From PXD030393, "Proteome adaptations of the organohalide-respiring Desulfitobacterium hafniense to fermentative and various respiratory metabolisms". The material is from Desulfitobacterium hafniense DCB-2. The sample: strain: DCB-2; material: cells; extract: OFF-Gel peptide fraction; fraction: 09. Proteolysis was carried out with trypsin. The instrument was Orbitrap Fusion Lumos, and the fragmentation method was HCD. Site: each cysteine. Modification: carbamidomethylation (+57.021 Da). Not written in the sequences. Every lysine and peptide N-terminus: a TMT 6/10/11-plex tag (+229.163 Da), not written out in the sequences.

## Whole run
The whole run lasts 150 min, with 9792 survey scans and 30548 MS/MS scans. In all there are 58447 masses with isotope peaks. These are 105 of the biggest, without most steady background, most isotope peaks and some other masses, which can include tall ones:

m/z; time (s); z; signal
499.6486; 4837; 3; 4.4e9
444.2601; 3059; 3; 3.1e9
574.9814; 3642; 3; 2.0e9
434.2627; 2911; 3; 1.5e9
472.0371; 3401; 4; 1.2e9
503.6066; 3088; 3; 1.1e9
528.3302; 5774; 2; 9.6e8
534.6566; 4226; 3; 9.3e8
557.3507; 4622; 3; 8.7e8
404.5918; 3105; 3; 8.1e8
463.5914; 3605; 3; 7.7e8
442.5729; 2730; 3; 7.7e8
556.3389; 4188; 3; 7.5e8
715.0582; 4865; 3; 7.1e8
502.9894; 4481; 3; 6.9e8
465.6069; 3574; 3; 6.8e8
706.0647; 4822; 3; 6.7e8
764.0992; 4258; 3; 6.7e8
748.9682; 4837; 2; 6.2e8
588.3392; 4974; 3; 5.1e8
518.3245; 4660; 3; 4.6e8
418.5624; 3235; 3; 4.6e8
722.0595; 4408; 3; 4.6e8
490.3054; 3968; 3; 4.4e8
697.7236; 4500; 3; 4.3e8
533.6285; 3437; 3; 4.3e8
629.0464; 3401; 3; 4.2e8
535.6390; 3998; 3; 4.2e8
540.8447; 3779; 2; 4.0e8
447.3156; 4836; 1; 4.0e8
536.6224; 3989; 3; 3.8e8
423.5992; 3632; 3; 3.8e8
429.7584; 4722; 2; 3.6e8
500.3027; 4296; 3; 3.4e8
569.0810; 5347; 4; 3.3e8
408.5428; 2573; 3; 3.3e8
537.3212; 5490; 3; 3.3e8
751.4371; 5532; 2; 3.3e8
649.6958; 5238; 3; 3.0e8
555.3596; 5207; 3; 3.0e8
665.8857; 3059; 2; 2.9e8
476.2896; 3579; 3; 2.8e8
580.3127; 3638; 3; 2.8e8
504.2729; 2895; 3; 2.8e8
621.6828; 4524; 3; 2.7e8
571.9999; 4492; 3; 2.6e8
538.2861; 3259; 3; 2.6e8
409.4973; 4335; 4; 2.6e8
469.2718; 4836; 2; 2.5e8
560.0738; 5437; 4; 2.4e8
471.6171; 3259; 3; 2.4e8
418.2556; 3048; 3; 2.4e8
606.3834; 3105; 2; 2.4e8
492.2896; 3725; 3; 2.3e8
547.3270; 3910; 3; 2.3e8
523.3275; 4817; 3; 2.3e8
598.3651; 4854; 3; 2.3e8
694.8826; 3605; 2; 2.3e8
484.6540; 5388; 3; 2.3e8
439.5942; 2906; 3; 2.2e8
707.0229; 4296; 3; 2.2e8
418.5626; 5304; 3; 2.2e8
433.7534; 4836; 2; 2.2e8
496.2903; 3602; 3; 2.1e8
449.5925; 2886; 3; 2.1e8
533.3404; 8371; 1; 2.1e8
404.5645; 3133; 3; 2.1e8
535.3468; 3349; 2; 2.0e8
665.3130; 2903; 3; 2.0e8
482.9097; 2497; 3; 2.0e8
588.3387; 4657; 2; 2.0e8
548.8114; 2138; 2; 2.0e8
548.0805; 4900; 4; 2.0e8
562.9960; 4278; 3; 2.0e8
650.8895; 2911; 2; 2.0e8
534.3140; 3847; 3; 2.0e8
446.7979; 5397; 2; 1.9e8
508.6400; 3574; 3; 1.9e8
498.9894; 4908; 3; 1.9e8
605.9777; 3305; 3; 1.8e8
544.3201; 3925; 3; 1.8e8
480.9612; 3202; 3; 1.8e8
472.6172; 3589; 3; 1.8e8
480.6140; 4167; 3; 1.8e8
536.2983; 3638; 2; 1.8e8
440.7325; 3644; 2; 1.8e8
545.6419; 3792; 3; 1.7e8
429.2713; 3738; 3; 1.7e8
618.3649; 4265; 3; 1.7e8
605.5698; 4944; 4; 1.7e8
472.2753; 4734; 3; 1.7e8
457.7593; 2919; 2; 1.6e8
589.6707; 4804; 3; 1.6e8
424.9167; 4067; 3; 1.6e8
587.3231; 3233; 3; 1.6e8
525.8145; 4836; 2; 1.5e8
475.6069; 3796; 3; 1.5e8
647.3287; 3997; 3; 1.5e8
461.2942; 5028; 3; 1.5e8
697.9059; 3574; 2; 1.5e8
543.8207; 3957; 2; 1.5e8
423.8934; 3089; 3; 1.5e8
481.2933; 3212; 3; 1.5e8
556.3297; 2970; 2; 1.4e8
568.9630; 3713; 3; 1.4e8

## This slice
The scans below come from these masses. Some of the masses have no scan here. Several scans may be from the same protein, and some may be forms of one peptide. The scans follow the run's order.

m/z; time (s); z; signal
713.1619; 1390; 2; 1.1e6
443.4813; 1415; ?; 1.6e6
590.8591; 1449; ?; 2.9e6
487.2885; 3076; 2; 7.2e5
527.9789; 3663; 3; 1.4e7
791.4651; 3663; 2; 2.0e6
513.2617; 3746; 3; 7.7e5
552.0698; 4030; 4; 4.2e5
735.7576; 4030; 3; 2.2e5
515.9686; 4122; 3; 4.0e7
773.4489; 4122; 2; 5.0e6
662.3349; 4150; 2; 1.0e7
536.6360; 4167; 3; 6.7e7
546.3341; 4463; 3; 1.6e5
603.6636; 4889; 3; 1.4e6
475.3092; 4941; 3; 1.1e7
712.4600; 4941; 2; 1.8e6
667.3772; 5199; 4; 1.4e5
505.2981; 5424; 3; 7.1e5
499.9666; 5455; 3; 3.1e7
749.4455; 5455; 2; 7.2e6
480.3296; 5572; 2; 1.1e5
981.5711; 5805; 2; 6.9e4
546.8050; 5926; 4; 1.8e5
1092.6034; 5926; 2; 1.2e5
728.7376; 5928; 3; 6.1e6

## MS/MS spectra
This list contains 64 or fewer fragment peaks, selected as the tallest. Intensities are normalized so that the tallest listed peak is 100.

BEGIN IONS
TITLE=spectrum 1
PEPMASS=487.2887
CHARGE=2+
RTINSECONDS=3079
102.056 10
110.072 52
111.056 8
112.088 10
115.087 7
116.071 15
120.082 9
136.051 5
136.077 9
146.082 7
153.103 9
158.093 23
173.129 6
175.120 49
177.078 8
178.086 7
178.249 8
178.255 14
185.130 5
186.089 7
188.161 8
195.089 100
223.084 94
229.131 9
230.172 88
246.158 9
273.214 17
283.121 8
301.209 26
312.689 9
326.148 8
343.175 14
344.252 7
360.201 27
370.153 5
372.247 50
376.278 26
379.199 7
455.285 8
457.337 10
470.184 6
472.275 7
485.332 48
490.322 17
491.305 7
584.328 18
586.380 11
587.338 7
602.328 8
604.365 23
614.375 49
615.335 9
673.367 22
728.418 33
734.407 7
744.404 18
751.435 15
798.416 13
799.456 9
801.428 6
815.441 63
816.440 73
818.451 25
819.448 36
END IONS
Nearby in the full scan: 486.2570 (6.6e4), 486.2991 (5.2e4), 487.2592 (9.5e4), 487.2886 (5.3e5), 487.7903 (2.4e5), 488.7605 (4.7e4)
Ranked matches:
- AALENAR, probability 0.99
What each peak is:
- 230.172: cleaved tag
- 372.247: b2
- 175.120: y1
- 614.375: b4
- 485.332: b3
- 728.418: b5
- 360.201: y3
- 301.209: b1
- 158.093: y1-NH3
- 673.367: y6
- 273.214: a1
- 343.175: y3-NH3
- 586.380: a4
- 102.056: E immonium
- 112.088: R-NH3 immonium
- 457.337: a3
- 229.131: y2-NH3
- 246.158: y2
- 799.456: b6
- 602.328: y5
- 344.252: a2

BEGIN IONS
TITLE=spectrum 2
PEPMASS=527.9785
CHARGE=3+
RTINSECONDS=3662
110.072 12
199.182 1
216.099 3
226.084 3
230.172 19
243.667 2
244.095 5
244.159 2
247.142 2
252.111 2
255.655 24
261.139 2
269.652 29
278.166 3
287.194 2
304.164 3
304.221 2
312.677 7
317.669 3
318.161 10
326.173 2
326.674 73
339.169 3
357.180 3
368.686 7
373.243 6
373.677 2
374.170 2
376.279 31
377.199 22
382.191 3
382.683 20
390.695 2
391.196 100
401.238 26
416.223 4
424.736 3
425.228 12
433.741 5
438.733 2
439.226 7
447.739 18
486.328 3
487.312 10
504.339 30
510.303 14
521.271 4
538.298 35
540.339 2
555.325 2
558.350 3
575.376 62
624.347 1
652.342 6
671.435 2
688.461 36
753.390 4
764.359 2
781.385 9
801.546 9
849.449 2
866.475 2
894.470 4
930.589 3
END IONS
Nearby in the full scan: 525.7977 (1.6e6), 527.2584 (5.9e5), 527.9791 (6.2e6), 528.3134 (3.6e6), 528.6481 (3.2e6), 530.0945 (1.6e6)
Ranked matches:
- GNHNELLAQK, probability 0.99
What each peak is:
- 391.196: b5²⁺
- 326.674: b4²⁺
- 575.376: y3
- 688.461: y4
- 538.298: b3
- 376.279: y1
- 504.339: y2
- 269.652: b3²⁺
- 401.238: b2
- 382.683: b5-NH3²⁺
- 230.172: cleaved tag
- 447.739: b6²⁺
- 510.303: a3
- 110.072: H immonium
- 487.312: y2-NH3
- 318.161: b4-NH3²⁺
- 781.385: b5
- 801.546: y5
- 439.226: b6-NH3²⁺
- 652.342: b4
- 373.243: a2
- 244.095: NE internal
- 753.390: a5
- 521.271: b3-NH3
- 894.470: b6
- 226.084: NE-H2O internal
- 382.191: b5-H2O²⁺
- 558.350: y3-NH3
- 339.169: NEL-H2O internal
- 930.589: y6
- 317.669: b4-H2O²⁺
- 486.328: y2-H2O
- 216.099: NE-CO internal
- 357.180: NEL internal
- 261.139: b3-NH3²⁺
- 287.194: b1
- 866.475: a6
- 671.435: y4-NH3
- 764.359: b5-NH3
- 244.159: y2-NH3²⁺
- 252.111: NH internal
- 438.733: b6-H2O²⁺
- 624.347: a4

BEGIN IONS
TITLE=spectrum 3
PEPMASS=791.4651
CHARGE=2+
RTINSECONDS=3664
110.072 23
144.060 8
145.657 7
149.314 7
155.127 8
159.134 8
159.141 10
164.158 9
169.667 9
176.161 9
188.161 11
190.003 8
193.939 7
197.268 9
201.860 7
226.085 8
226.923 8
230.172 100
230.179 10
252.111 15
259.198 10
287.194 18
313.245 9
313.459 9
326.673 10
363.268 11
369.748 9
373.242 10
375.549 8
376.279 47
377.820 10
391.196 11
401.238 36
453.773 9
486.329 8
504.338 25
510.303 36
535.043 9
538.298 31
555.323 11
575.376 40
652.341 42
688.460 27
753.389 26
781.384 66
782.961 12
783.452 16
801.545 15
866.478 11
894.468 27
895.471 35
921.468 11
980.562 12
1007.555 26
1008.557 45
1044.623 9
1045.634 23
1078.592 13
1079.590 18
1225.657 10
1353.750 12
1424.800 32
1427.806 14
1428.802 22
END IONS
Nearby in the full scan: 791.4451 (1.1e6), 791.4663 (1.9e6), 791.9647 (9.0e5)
Same neutral mass as scan 2, in a different charge state and at about the same time. The peaks in common include scan 2's b5, b5²⁺, b6, y1, y2, y3, y4 and y5.
Ranked matches:
- GNHNELLAQK, probability 0.99
What each peak is:
- 230.172: cleaved tag
- 781.384: b5
- 376.279: y1
- 652.341: b4
- 575.376: y3
- 401.238: b2
- 510.303: a3
- 538.298: b3
- 894.468: b6
- 688.460: y4
- 1007.555: b7
- 753.389: a5
- 504.338: y2
- 110.072: H immonium
- 287.194: b1
- 1079.590: b8+i
- 801.545: y5
- 252.111: NH internal
- 1078.592: b8
- 866.478: a6
- 391.196: b5²⁺
- 259.198: a1
- 373.242: a2
- 1044.623: y7
- 486.329: y2-H2O

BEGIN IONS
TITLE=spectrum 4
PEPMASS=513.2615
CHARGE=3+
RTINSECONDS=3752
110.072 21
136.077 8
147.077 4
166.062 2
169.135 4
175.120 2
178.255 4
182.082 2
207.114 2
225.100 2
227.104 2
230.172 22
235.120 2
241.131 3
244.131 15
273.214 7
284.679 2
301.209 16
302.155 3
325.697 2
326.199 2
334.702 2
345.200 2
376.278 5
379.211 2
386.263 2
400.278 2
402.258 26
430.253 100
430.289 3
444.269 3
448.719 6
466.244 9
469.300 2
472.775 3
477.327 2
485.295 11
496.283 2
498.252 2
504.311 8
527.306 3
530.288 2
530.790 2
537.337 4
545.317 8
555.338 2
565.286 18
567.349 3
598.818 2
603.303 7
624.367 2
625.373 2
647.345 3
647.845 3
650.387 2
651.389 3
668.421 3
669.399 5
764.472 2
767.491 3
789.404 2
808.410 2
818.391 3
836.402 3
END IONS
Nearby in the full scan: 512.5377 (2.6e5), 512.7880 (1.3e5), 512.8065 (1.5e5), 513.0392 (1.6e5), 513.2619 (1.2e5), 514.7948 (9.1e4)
Ranked matches:
- YGN[Deamidated]PSSVHSFGR, probability 0.80
What each peak is:
- 230.172: cleaved tag
- 110.072: H immonium
- 565.286: b3
- 466.244: y4
- 136.077: Y immonium
- 603.303: y5
- 836.402: b6
- 818.391: b6-H2O
- 302.155: y5²⁺
- 175.120: y1
- 379.211: y3
- 789.404: y7
- 808.410: a6

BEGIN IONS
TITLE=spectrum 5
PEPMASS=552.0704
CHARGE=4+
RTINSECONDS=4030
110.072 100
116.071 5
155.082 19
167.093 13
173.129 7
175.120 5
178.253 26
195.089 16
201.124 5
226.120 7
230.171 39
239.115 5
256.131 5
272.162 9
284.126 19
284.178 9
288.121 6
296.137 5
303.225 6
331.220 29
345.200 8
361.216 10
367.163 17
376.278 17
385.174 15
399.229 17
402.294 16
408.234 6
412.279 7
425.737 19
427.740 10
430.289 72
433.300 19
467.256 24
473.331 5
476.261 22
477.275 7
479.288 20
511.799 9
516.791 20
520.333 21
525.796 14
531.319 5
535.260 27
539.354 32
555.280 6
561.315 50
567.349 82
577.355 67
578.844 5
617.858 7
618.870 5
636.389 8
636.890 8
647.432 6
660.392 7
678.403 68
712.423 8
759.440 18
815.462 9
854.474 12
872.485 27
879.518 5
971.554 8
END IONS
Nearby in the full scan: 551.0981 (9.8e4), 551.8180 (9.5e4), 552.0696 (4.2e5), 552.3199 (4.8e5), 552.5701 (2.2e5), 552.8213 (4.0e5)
Ranked matches:
- TVHPGETVALVGHTGSGK, probability 0.99
What each peak is:
- 110.072: H immonium
- 567.349: b3
- 430.289: b2
- 678.403: y5
- 577.355: y4
- 561.315: b9²⁺
- 230.171: cleaved tag
- 539.354: a3
- 331.220: b1
- 872.485: y7
- 467.256: b7-H2O²⁺
- 476.261: b7²⁺
- 520.333: y3
- 516.791: b8-H2O²⁺
- 425.737: b6²⁺
- 155.082: PG internal
- 284.126: PGE internal
- 433.300: y2
- 399.229: y6-H2O²⁺
- 376.278: y1
- 195.089: GH internal
- 402.294: a2
- 385.174: PGET internal
- 525.796: b8²⁺
- 167.093: GH-CO internal
- 854.474: y7-H2O
- 361.216: b5²⁺
- 427.740: y7-H2O²⁺
- 284.178: b3²⁺
- 272.162: TVA internal
- 815.462: y6
- 971.554: y8
- 173.129: TV-CO internal
- 660.392: y5-H2O
- 617.858: b10²⁺
- 412.279: b2-H2O
- 477.275: y8-H2O²⁺
- 303.225: a1
- 288.121: GET internal
- 408.234: y6²⁺
- 555.280: PGETVA internal
- 201.124: TV internal
- 618.870: y11-H2O²⁺
- 239.115: HT internal
- 296.137: GHT internal

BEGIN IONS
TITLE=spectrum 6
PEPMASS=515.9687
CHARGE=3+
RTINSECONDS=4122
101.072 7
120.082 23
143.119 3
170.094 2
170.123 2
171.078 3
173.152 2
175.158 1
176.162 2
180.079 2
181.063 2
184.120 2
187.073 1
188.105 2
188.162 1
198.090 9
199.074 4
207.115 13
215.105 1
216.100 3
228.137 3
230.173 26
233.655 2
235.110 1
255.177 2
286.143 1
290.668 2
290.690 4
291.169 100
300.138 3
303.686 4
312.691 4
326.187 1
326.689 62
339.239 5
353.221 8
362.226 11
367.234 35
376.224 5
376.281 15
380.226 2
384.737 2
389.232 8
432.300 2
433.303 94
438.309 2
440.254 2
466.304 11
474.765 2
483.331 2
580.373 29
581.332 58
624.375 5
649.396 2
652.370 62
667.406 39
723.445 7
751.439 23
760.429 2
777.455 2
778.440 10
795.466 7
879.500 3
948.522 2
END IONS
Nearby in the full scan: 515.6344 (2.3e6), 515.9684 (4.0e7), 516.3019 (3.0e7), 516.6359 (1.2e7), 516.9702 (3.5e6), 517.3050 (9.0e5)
Ranked matches:
- HVDAVQSFGK, probability 0.99
What each peak is:
- 291.169: b3²⁺
- 433.303: y2
- 652.370: b4
- 326.689: b4²⁺
- 581.332: b3
- 667.406: y4
- 367.234: b1
- 580.373: y3
- 230.173: cleaved tag
- 751.439: b5
- 120.082: F immonium
- 376.281: y1
- 207.115: SF-CO internal
- 466.304: b2
- 778.440: y5-NH3
- 198.090: QS-H2O internal
- 389.232: y5-H2O²⁺
- 723.445: a5
- 101.072: Q immonium
- 795.466: y5
- 624.375: a4
- 339.239: a1
- 376.224: b5²⁺
- 290.690: y3²⁺
- 216.100: QS internal
- 879.500: b6
- 228.137: VQ internal
- 184.120: b1²⁺
- 777.455: y5-H2O
- 233.655: b2²⁺
- 188.105: QS-CO internal
- 948.522: b7-H2O
- 440.254: b6²⁺
- 649.396: y4-H2O
- 438.309: a2
- 474.765: b7-H2O²⁺
- 286.143: VDA internal
- 235.110: SF internal
- 187.073: DA internal
- 215.105: VD internal

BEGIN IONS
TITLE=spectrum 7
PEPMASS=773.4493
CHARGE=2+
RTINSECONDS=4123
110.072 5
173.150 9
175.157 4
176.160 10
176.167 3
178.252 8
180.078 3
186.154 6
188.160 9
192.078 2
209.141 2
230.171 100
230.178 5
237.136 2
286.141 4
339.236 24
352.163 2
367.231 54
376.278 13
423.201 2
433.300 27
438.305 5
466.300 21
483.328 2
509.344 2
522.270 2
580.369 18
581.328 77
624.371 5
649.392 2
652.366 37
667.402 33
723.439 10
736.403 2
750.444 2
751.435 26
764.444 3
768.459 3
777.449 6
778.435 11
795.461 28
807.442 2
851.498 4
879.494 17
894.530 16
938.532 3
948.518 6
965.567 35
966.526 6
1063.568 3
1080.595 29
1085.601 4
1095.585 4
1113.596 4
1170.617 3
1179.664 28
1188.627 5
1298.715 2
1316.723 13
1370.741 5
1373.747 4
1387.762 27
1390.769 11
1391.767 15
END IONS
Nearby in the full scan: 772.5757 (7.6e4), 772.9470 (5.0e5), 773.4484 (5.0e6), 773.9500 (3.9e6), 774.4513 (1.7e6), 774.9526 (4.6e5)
The same neutral mass as scan 6, at another charge and at about the same time. Shared peaks include scan 6's b4, b5, b6, y1, y2, y3, y4 and y5.
Ranked matches:
- HVDAVQSFGK, probability 0.99
What each peak is:
- 230.171: cleaved tag
- 581.328: b3
- 367.231: b1
- 652.366: b4
- 965.567: y7
- 667.402: y4
- 1080.595: y8
- 795.461: y5
- 1179.664: y9
- 433.300: y2
- 751.435: b5
- 339.236: a1
- 466.300: b2
- 580.369: y3
- 879.494: b6
- 894.530: y6
- 376.278: y1
- 778.435: y5-NH3
- 723.439: a5
- 948.518: b7-H2O
- 966.526: b7
- 777.449: y5-H2O
- 438.305: a2
- 624.371: a4
- 110.072: H immonium
- 1113.596: b8
- 1095.585: b8-H2O
- 286.141: VDA internal
- 1085.601: a8
- 851.498: a6
- 1170.617: b9
- 938.532: a7
- 1063.568: y8-NH3
- 764.444: precursor-H2O²⁺
- 649.392: y4-H2O

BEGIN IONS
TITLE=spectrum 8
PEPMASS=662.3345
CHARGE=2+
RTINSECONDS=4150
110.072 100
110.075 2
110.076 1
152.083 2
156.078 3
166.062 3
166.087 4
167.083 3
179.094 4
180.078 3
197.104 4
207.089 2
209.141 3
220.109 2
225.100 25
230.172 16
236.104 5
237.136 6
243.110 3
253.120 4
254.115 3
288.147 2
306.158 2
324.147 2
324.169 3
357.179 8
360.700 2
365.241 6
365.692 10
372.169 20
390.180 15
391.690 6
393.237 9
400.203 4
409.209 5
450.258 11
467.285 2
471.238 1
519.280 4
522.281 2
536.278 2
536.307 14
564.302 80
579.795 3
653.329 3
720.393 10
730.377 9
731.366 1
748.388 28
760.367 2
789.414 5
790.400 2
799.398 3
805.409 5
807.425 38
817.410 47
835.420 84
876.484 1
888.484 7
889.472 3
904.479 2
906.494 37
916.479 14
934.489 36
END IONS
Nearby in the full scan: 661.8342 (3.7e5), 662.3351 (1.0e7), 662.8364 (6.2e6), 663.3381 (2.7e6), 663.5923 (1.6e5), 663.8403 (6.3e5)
Ranked matches:
- YGNPSSVHSF, probability 0.99
What each peak is:
- 110.072: H immonium
- 835.420: b6
- 564.302: b3
- 817.410: b6-H2O
- 807.425: a6
- 906.494: a7
- 934.489: b7
- 748.388: b5
- 225.100: HS internal
- 372.169: y3-H2O
- 230.172: cleaved tag
- 390.180: y3
- 536.307: a3
- 916.479: b7-H2O
- 450.258: b2
- 720.393: a5
- 393.237: b1
- 730.377: b5-H2O
- 365.241: a1
- 237.136: VH internal
- 253.120: y2
- 197.104: HS-CO internal
- 166.087: y1
- 653.329: precursor-H2O²⁺
- 579.795: b9²⁺
- 324.169: SVH internal
- 209.141: VH-CO internal
- 536.278: b8²⁺
- 306.158: SVH-H2O internal
- 207.089: HS-H2O internal
- 760.367: y7
- 731.366: b5-NH3
- 471.238: y4-H2O

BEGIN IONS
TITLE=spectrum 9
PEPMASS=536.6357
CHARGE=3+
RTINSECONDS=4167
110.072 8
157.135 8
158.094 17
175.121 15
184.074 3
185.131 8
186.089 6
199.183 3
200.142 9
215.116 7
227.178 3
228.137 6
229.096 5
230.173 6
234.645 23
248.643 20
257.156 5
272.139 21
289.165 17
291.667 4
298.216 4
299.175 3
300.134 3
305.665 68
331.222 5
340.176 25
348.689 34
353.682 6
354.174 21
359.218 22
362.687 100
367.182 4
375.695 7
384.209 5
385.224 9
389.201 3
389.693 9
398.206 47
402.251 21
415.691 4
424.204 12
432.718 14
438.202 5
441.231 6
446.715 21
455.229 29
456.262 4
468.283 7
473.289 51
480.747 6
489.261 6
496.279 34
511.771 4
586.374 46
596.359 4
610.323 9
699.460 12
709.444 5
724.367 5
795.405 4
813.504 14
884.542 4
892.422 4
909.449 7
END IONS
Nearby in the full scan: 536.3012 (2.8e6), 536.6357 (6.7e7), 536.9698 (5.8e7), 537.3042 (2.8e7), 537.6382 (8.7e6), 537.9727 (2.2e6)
Ranked matches:
- EHNNANILALGGR, probability 0.99
What each peak is:
- 362.687: b4²⁺
- 305.665: b3²⁺
- 473.289: y5
- 398.206: b5²⁺
- 586.374: y6
- 496.279: b2
- 455.229: b6²⁺
- 359.218: b1
- 446.715: b6-NH3²⁺
- 354.174: b4-NH3²⁺
- 402.251: y4
- 272.139: y3-NH3
- 248.643: b2²⁺
- 158.094: y1-NH3
- 289.165: y3
- 175.121: y1
- 813.504: y8
- 699.460: y7
- 200.142: NI-CO internal
- 385.224: y4-NH3
- 610.323: b3
- 389.693: b5-NH3²⁺
- 185.131: LA internal
- 110.072: H immonium
- 157.135: LA-CO internal
- 909.449: b6
- 468.283: a2
- 215.116: y2-NH3
- 228.137: NI internal
- 230.173: cleaved tag
- 353.682: b4-H2O²⁺
- 186.089: NA internal
- 331.222: a1
- 724.367: b4
- 229.096: NN internal
- 456.262: y5-NH3
- 884.542: y9
- 892.422: b6-NH3
- 511.771: b7²⁺
- 795.405: b5
- 298.216: ILA internal
- 300.134: NNA internal
- 299.175: ANI internal
- 389.201: b5-H2O²⁺
- 199.183: IL-CO internal
- 227.178: IL internal

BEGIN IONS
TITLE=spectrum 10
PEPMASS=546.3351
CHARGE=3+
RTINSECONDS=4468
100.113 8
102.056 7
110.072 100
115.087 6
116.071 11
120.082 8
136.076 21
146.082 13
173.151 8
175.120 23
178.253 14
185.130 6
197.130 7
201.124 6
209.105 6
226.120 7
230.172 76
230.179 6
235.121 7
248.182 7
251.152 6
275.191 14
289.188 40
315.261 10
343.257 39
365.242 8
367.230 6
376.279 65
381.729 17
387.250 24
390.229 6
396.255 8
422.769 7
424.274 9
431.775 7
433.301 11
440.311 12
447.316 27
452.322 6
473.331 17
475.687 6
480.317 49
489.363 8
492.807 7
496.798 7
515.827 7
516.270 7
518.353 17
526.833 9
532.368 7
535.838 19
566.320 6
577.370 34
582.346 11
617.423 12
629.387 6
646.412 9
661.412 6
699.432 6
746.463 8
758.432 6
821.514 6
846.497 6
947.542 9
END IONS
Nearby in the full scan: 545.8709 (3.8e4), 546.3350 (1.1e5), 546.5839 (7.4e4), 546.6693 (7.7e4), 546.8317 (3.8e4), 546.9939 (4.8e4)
Ranked matches:
- LPHLTAEQAAK, probability 0.99
What each peak is:
- 110.072: H immonium
- 230.172: cleaved tag
- 376.279: y1
- 289.188: b3²⁺
- 343.257: b1
- 577.370: b3
- 447.316: y2
- 387.250: b5-H2O²⁺
- 518.353: y3
- 440.311: b2
- 315.261: a1
- 947.542: y7
- 646.412: y4
- 396.255: b5²⁺
- 102.056: E immonium
- 431.775: b6²⁺
- 235.121: PH internal
- 422.769: b6-H2O²⁺
- 846.497: y6
- 758.432: y5-NH3
- 629.387: y4-NH3
- 251.152: HL internal

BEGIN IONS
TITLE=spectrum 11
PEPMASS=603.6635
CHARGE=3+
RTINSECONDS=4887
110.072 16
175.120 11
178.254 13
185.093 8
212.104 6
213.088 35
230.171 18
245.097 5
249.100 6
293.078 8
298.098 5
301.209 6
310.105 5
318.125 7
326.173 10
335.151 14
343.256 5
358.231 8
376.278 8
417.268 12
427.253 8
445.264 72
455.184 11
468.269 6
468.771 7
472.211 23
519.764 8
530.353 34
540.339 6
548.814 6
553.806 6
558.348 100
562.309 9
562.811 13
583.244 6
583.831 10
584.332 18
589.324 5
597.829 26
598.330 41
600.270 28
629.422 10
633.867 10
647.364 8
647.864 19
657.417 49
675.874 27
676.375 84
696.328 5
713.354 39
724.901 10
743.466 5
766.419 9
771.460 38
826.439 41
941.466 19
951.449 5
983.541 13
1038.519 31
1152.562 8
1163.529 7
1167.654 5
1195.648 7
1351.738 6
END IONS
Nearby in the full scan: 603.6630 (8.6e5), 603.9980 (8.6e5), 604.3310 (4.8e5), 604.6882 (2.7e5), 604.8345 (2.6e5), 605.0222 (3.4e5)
Ranked matches:
- AGSLVNPDILQHCR, probability 0.99
What each peak is:
- 558.348: b4
- 445.264: b3
- 657.417: b5
- 826.439: y6
- 713.354: y5
- 771.460: b6
- 213.088: PD internal
- 530.353: a4
- 1038.519: y8
- 600.270: y4
- 472.211: y3
- 941.466: y7
- 230.171: cleaved tag
- 110.072: H immonium
- 335.151: y2
- 983.541: b8
- 417.268: a3
- 455.184: y3-NH3
- 175.120: y1
- 326.173: PDI internal
- 629.422: a5
- 185.093: PD-CO internal
- 358.231: b2
- 427.253: b3-H2O
- 1152.562: y9
- 519.764: y8²⁺
- 318.125: y2-NH3
- 540.339: b4-H2O
- 301.209: b1
- 212.104: NP internal
- 583.244: y4-NH3
- 696.328: y5-NH3
- 743.466: a6
- 298.098: HC internal

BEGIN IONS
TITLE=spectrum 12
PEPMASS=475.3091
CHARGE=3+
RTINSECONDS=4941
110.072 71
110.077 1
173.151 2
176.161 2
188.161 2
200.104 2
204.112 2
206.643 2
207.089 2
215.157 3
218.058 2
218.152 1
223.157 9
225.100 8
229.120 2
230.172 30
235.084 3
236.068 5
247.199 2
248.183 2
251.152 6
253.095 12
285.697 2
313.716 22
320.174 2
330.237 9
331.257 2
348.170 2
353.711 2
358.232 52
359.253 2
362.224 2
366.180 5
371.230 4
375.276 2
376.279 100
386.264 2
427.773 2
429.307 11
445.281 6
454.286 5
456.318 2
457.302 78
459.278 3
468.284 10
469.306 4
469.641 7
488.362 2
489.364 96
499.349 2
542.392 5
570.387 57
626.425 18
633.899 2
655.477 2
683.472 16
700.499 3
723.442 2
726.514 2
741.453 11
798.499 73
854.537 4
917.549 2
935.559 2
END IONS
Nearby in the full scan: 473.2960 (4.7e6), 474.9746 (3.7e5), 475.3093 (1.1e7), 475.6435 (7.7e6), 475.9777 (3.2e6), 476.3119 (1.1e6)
Ranked matches:
- QVLLDHLK, probability 0.99
What each peak is:
- 376.279: y1
- 489.364: y2
- 457.302: b2
- 798.499: b5
- 110.072: H immonium
- 570.387: b3
- 358.232: b1
- 230.172: cleaved tag
- 313.716: y3²⁺
- 626.425: y3
- 683.472: b4
- 253.095: DH internal
- 741.453: y4
- 429.307: a2
- 468.284: b6²⁺
- 330.237: a1
- 223.157: HL-CO internal
- 225.100: DH-CO internal
- 469.641: precursor-H2O³⁺+i
- 251.152: HL internal
- 542.392: a3
- 366.180: LDH internal
- 469.306: precursor-H2O³⁺
- 371.230: y4²⁺
- 854.537: y5
- 459.278: b6-H2O²⁺
- 229.120: LD internal
- 362.224: y4-H2O²⁺
- 655.477: a4
- 359.253: y1-NH3
- 723.442: y4-H2O
- 917.549: b6-H2O
- 935.559: b6
- 427.773: y5²⁺

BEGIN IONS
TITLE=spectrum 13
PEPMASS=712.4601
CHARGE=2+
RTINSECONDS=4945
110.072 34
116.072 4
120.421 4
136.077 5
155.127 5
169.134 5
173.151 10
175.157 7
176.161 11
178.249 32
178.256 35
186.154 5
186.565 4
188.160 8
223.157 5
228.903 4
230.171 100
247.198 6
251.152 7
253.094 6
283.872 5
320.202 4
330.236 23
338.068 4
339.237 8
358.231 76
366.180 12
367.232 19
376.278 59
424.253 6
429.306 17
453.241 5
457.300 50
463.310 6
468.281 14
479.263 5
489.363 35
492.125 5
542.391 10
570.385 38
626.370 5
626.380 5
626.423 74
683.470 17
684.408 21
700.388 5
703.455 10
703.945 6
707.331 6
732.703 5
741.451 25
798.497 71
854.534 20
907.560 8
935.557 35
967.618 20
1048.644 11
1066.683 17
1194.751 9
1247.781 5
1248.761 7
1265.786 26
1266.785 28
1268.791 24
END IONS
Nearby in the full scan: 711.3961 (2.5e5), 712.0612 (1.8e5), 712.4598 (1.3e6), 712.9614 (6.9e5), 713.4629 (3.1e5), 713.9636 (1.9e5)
The same neutral mass as scan 12, in a different charge state and at about the same time. The peaks in common include that scan's b5, b6, b6²⁺, y1, y2, y3, y4 and y5.
Ranked matches:
- QVLLDHLK, probability 0.99
What each peak is:
- 230.171: cleaved tag
- 358.231: b1
- 626.423: y3
- 798.497: b5
- 376.278: y1
- 457.300: b2
- 570.385: b3
- 489.363: y2
- 935.557: b6
- 110.072: H immonium
- 741.451: y4
- 330.236: a1
- 854.534: y5
- 967.618: y6
- 429.306: a2
- 1066.683: y7
- 683.470: b4
- 468.281: b6²⁺
- 366.180: LDH internal
- 1048.644: b7
- 703.455: precursor-H2O²⁺
- 542.391: a3
- 907.560: a6
- 251.152: HL internal
- 703.945: precursor-NH3²⁺
- 253.094: DH internal
- 223.157: HL-CO internal
- 479.263: LLDH internal

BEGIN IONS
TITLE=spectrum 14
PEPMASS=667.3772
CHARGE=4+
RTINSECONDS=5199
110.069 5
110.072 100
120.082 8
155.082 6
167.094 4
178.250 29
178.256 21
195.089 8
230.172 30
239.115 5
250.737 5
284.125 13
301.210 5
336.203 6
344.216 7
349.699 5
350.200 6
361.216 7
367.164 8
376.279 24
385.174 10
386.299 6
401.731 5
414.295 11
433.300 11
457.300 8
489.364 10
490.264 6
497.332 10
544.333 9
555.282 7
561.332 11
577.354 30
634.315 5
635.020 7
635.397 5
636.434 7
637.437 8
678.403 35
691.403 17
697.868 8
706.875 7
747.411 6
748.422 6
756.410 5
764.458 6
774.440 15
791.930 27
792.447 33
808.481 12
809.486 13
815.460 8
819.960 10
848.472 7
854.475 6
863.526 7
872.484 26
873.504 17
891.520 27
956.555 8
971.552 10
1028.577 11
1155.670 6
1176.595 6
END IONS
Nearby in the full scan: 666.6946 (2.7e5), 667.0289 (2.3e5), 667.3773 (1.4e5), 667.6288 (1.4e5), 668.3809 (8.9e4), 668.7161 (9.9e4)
Compared with scan 5, the neutral mass is about 461.23 Da heavier. The peaks in common include scan 5's y1, y2, y4, y5, y6, y7 and y8. Shifted by that mass, divided by the ion's charge: scan 5's b1 to 792.447 (b5 here), b2 to 891.520 (b6 here), b3 to 1028.577 (b7 here), b7²⁺ to 706.875 (b11²⁺ here), b8²⁺ to 756.410 (b12²⁺ here).
Ranked matches:
- NISFTVHPGETVALVGHTGSGK, probability 0.99
What each peak is:
- 110.072: H immonium
- 678.403: y5
- 792.447: b5
- 577.354: y4
- 230.172: cleaved tag
- 791.930: b13²⁺
- 891.520: b6
- 872.484: y7
- 376.279: y1
- 873.504: b6-H2O
- 691.403: b4
- 774.440: b5-H2O
- 284.125: PGE internal
- 1028.577: b7
- 433.300: y2
- 819.960: y15²⁺
- 385.174: PGET internal
- 971.552: y8
- 544.333: b3
- 195.089: GH internal
- 457.300: b2
- 120.082: F immonium
- 697.868: b11-H2O²⁺
- 815.460: y6
- 863.526: a6
- 344.216: b1
- 706.875: b11²⁺
- 848.472: b14²⁺
- 555.282: PGETVA internal
- 1155.670: y10
- 854.475: y7-H2O
- 764.458: a5
- 747.411: b12-H2O²⁺
- 155.082: PG internal
- 756.410: b12²⁺
- 239.115: HT internal
- 167.094: GH-CO internal

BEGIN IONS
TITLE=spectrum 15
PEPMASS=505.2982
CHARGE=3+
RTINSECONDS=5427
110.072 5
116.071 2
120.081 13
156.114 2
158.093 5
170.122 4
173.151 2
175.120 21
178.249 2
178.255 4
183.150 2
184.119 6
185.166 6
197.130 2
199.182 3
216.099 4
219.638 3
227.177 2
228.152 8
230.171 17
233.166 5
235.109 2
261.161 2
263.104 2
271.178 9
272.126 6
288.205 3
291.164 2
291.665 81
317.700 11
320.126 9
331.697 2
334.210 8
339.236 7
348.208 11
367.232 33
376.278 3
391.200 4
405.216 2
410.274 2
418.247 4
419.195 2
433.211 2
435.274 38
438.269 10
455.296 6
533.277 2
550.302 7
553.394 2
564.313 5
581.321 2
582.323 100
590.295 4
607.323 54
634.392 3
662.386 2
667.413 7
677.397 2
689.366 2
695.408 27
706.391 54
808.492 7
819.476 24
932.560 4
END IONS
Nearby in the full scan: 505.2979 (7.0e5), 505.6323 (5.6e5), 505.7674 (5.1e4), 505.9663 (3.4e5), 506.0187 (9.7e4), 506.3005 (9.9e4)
Ranked matches: no reliable match

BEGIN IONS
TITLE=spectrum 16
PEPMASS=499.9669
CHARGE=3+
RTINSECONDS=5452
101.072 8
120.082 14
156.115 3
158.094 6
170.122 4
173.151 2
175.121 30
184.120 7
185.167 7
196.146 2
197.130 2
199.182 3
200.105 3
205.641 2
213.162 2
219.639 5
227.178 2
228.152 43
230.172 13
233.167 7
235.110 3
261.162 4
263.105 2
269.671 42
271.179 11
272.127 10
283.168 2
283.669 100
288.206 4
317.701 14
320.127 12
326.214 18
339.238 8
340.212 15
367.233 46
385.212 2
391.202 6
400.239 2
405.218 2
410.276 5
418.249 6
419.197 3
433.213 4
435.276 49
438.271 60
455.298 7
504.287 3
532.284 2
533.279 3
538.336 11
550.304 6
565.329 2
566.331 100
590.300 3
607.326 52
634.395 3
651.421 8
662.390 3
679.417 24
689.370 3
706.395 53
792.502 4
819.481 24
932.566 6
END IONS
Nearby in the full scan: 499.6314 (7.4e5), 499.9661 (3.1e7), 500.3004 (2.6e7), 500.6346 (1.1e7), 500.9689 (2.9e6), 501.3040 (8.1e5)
Ranked matches:
- HAQILVGDFLR, probability 0.99
What each peak is:
- 283.669: b3²⁺
- 566.331: b3
- 438.271: b2
- 706.395: y6
- 607.326: y5
- 435.276: y3
- 367.233: b1
- 175.121: y1
- 819.481: y7
- 679.417: b4
- 340.212: b4²⁺
- 120.082: F immonium
- 230.172: cleaved tag
- 320.127: GDF internal
- 538.336: a3
- 271.179: y2-NH3
- 272.127: VGD internal
- 101.072: Q immonium
- 651.421: a4
- 339.238: a1
- 185.167: LV-CO internal
- 184.120: b1²⁺
- 233.167: FL-CO internal
- 550.304: y4
- 158.094: y1-NH3
- 932.566: y8
- 418.249: y3-NH3
- 219.639: b2²⁺
- 410.276: a2
- 792.502: b5
- 288.206: y2
- 433.213: GDFL internal
- 261.162: FL internal
- 199.182: IL-CO internal
- 590.300: y5-NH3
- 200.105: AQ internal
- 235.110: DF-CO internal
- 419.197: VGDF internal
- 662.390: b10²⁺
- 533.279: y4-NH3
- 689.370: y6-NH3
- 263.105: DF internal
- 213.162: LV internal
- 227.178: IL internal
- 385.212: LVGD internal

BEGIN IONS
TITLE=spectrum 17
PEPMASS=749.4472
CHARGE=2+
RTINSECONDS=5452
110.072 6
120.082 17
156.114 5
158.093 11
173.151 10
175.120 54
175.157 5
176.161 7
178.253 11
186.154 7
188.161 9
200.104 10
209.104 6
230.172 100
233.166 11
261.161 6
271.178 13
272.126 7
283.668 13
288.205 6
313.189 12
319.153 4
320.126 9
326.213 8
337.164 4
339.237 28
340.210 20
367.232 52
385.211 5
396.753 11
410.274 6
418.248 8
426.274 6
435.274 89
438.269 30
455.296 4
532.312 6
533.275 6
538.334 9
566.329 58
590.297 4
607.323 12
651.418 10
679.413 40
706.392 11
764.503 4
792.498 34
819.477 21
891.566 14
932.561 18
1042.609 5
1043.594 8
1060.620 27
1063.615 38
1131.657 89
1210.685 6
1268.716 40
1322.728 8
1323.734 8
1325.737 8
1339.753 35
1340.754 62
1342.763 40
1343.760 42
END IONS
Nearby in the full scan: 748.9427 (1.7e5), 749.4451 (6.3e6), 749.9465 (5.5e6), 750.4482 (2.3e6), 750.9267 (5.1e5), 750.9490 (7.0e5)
Same neutral mass as scan 16, in a different charge state and at about the same time. Recurring here: scan 16's b5, y1, y2, y3, y5, y6, y7 and y8.
Ranked matches:
- HAQILVGDFLR, probability 0.99
What each peak is:
- 230.172: cleaved tag
- 1131.657: y10
- 435.274: y3
- 566.329: b3
- 175.120: y1
- 367.232: b1
- 679.413: b4
- 1063.615: b8
- 792.498: b5
- 438.269: b2
- 339.237: a1
- 1060.620: y9
- 819.477: y7
- 932.561: y8
- 120.082: F immonium
- 891.566: b6
- 271.178: y2-NH3
- 607.323: y5
- 313.189: AQI internal
- 233.166: FL-CO internal
- 706.392: y6
- 396.753: b5²⁺
- 158.093: y1-NH3
- 200.104: AQ internal
- 651.418: a4
- 538.334: a3
- 320.126: GDF internal
- 418.248: y3-NH3
- 1043.594: y9-NH3
- 272.126: VGD internal
- 110.072: H immonium
- 410.274: a2
- 1210.685: b9
- 532.312: b8²⁺
- 533.275: y4-NH3
- 288.205: y2
- 426.274: AQIL internal
- 261.161: FL internal
- 1042.609: y9-H2O
- 385.211: LVGD internal
- 764.503: a5
- 590.297: y5-NH3

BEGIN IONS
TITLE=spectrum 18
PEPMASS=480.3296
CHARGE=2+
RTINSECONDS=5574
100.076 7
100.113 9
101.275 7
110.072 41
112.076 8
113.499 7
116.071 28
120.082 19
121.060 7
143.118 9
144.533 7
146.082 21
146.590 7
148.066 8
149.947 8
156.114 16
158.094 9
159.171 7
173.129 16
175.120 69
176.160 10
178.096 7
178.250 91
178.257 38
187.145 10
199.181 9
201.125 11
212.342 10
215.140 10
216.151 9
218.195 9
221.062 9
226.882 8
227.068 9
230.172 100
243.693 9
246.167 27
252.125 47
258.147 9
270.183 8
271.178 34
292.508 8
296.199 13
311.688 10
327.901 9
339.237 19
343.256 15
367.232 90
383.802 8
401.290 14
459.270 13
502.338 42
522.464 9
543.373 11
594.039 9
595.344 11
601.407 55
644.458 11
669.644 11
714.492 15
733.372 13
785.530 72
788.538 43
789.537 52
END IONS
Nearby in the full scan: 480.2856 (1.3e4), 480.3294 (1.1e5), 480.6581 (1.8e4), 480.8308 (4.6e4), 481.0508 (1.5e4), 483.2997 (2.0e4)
Ranked matches: none found

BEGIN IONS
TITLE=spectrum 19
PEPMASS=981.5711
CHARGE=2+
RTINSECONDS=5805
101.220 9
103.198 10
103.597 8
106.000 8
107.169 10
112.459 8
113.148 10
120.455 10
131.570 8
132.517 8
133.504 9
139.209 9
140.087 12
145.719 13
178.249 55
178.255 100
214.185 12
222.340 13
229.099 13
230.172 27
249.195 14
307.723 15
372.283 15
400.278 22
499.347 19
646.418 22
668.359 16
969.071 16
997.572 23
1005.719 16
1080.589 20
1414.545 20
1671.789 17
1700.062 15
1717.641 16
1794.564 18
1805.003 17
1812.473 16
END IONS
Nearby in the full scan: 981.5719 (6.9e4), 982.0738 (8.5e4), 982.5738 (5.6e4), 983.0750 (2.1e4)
Ranked matches:
- GIVFHVDAVQSFGK, probability 0.90
What each peak is:
- 230.172: cleaved tag
- 997.572: b7
- 646.418: b4
- 400.278: b2
- 1080.589: y8
- 499.347: b3
- 372.283: a2

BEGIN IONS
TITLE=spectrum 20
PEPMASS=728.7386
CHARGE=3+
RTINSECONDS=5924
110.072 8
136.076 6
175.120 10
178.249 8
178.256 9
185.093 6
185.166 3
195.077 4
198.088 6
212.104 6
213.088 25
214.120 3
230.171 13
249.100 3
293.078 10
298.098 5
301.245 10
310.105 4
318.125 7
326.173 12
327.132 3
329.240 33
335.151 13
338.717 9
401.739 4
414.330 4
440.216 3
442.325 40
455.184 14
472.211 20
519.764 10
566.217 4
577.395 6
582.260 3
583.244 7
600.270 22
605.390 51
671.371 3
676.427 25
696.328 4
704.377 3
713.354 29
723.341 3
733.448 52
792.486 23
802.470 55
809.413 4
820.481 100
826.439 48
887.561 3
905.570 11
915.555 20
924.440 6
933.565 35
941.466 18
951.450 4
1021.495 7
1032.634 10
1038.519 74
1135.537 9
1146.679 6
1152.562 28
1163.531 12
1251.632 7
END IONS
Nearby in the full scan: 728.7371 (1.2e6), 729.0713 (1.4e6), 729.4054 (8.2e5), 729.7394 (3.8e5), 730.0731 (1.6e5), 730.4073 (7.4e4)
Against scan 11, the neutral mass is about 375.23 Da heavier. Shared peaks include scan 11's y3, y4, y5, y6, y7, y8, y8²⁺ and y9. Moved by the same mass: that scan's b1 to 676.427 (b4 here), b2 to 733.448 (b5 here), b3 to 820.481 (b6 here), b4 to 933.565 (b7 here), b5 to 1032.634 (b8 here).
Ranked matches:
- VIYAGSLVNPDILQHCR, probability 0.99
What each peak is:
- 820.481: b6
- 1038.519: y8
- 802.470: b6-H2O
- 733.448: b5
- 605.390: b3
- 826.439: y6
- 442.325: b2
- 933.565: b7
- 329.240: b1
- 713.354: y5
- 1152.562: y9
- 213.088: PD internal
- 676.427: b4
- 792.486: a6
- 600.270: y4
- 472.211: y3
- 915.555: b7-H2O
- 941.466: y7
- 455.184: y3-NH3
- 230.171: cleaved tag
- 335.151: y2
- 326.173: PDI internal
- 905.570: a7
- 1032.634: b8
- 301.245: a1
- 175.120: y1
- 519.764: y8²⁺
- 1135.537: y9-NH3
- 110.072: H immonium
- 1021.495: y8-NH3
- 1251.632: y10
- 583.244: y4-NH3
- 318.125: y2-NH3
- 924.440: y7-NH3
- 136.076: Y immonium
- 185.093: PD-CO internal
- 1146.679: b9
- 212.104: NP internal
- 577.395: a3
- 298.098: HC internal
- 696.328: y5-NH3
- 414.330: a2
- 809.413: y6-NH3
- 582.260: y4-H2O
- 704.377: PDILQH internal
- 327.132: NPD internal
- 440.216: NPDI internal
- 214.120: VN internal

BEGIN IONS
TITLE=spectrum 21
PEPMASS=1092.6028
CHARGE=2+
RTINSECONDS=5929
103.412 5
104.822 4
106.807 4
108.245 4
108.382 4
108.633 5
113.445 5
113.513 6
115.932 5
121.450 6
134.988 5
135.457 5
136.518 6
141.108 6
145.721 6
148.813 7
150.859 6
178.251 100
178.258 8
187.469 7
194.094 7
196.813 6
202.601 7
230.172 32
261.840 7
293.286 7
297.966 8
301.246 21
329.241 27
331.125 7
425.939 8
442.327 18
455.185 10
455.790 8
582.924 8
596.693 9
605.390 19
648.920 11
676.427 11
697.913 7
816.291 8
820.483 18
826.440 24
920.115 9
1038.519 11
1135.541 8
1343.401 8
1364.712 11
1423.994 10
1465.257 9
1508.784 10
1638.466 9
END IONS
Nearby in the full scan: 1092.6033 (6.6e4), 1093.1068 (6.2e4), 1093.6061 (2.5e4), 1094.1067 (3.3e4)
The same neutral mass as scan 20, in a different charge state and at about the same time. Shared peaks include that scan's b1, b2, b3, b4, b6, y6 and y8.
Ranked matches:
- VIYAGSLVNPDILQHCR, probability 0.90
What each peak is:
- 230.172: cleaved tag
- 329.241: b1
- 826.440: y6
- 301.246: a1
- 605.390: b3
- 442.327: b2
- 820.483: b6
- 1038.519: y8
- 676.427: b4
- 1364.712: y11
- 1508.784: y13
- 455.185: y3-NH3
- 1135.541: y9-NH3

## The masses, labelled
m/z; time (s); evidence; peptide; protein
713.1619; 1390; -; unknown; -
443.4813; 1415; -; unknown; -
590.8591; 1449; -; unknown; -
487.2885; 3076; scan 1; AALENAR; iscS
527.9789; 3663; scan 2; GNHNELLAQK; ABC transporter related (B8FXF2)
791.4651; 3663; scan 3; GNHNELLAQK; ABC transporter related (B8FXF2)
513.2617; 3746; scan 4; YGN[Deamidated]PSSVHSFGR (uncertain); iscS, if the peptide is right
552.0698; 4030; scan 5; TVHPGETVALVGHTGSGK; ABC transporter related (B8FXF2)
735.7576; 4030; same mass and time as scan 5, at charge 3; TVHPGETVALVGHTGSGK; ABC transporter related (B8FXF2)
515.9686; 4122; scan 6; HVDAVQSFGK; iscS
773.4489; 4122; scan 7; HVDAVQSFGK; iscS
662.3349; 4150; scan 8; YGNPSSVHSF; iscS
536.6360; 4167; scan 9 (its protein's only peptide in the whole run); EHNNANILALGGR; Sugar-phosphate isomerase, RpiB/LacA/LacB family (B8FZ71) (rests on one peptide)
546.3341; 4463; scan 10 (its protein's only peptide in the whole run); LPHLTAEQAAK; Major facilitator superfamily MFS_1 (B8G0V6) (rests on one peptide)
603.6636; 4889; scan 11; AGSLVNPDILQHCR; Precorrin-4 C11-methyltransferase (B8G236)
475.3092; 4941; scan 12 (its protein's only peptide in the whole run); QVLLDHLK; DegV family protein (B8FXC1) (rests on one peptide)
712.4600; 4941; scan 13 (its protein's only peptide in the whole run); QVLLDHLK; DegV family protein (B8FXC1) (rests on one peptide)
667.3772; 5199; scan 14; NISFTVHPGETVALVGHTGSGK; ABC transporter related (B8FXF2)
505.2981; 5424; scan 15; unknown; -
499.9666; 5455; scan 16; HAQILVGDFLR; Precorrin-4 C11-methyltransferase (B8G236)
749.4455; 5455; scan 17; HAQILVGDFLR; Precorrin-4 C11-methyltransferase (B8G236)
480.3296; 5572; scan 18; unknown; -
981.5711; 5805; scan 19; GIVFHVDAVQSFGK; iscS
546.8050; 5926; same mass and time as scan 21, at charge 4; VIYAGSLVNPDILQHCR; Precorrin-4 C11-methyltransferase (B8G236)
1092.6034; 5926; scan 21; VIYAGSLVNPDILQHCR; Precorrin-4 C11-methyltransferase (B8G236)
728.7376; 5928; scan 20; VIYAGSLVNPDILQHCR; Precorrin-4 C11-methyltransferase (B8G236)

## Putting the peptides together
- Scans 1, 6, 7, 8 and 19: 4 peptides of Cysteine desulfurase IscS (iscS, B8FQR1). These scans cover residues 30-39, 45-51 and 170-183 of its 400 residues. Scan 4 may belong here too.
- Scans 2, 3, 5 and 14: 3 peptides of ABC transporter related (Dhaf_2848, B8FXF2). These scans cover residues 382-403 and 580-589 of its 606 residues.
- Scans 11, 16, 17, 20 and 21: 3 peptides of Precorrin-4 C11-methyltransferase (Dhaf_1298, B8G236). These scans cover residues 39-55 and 228-238 of its 261 residues.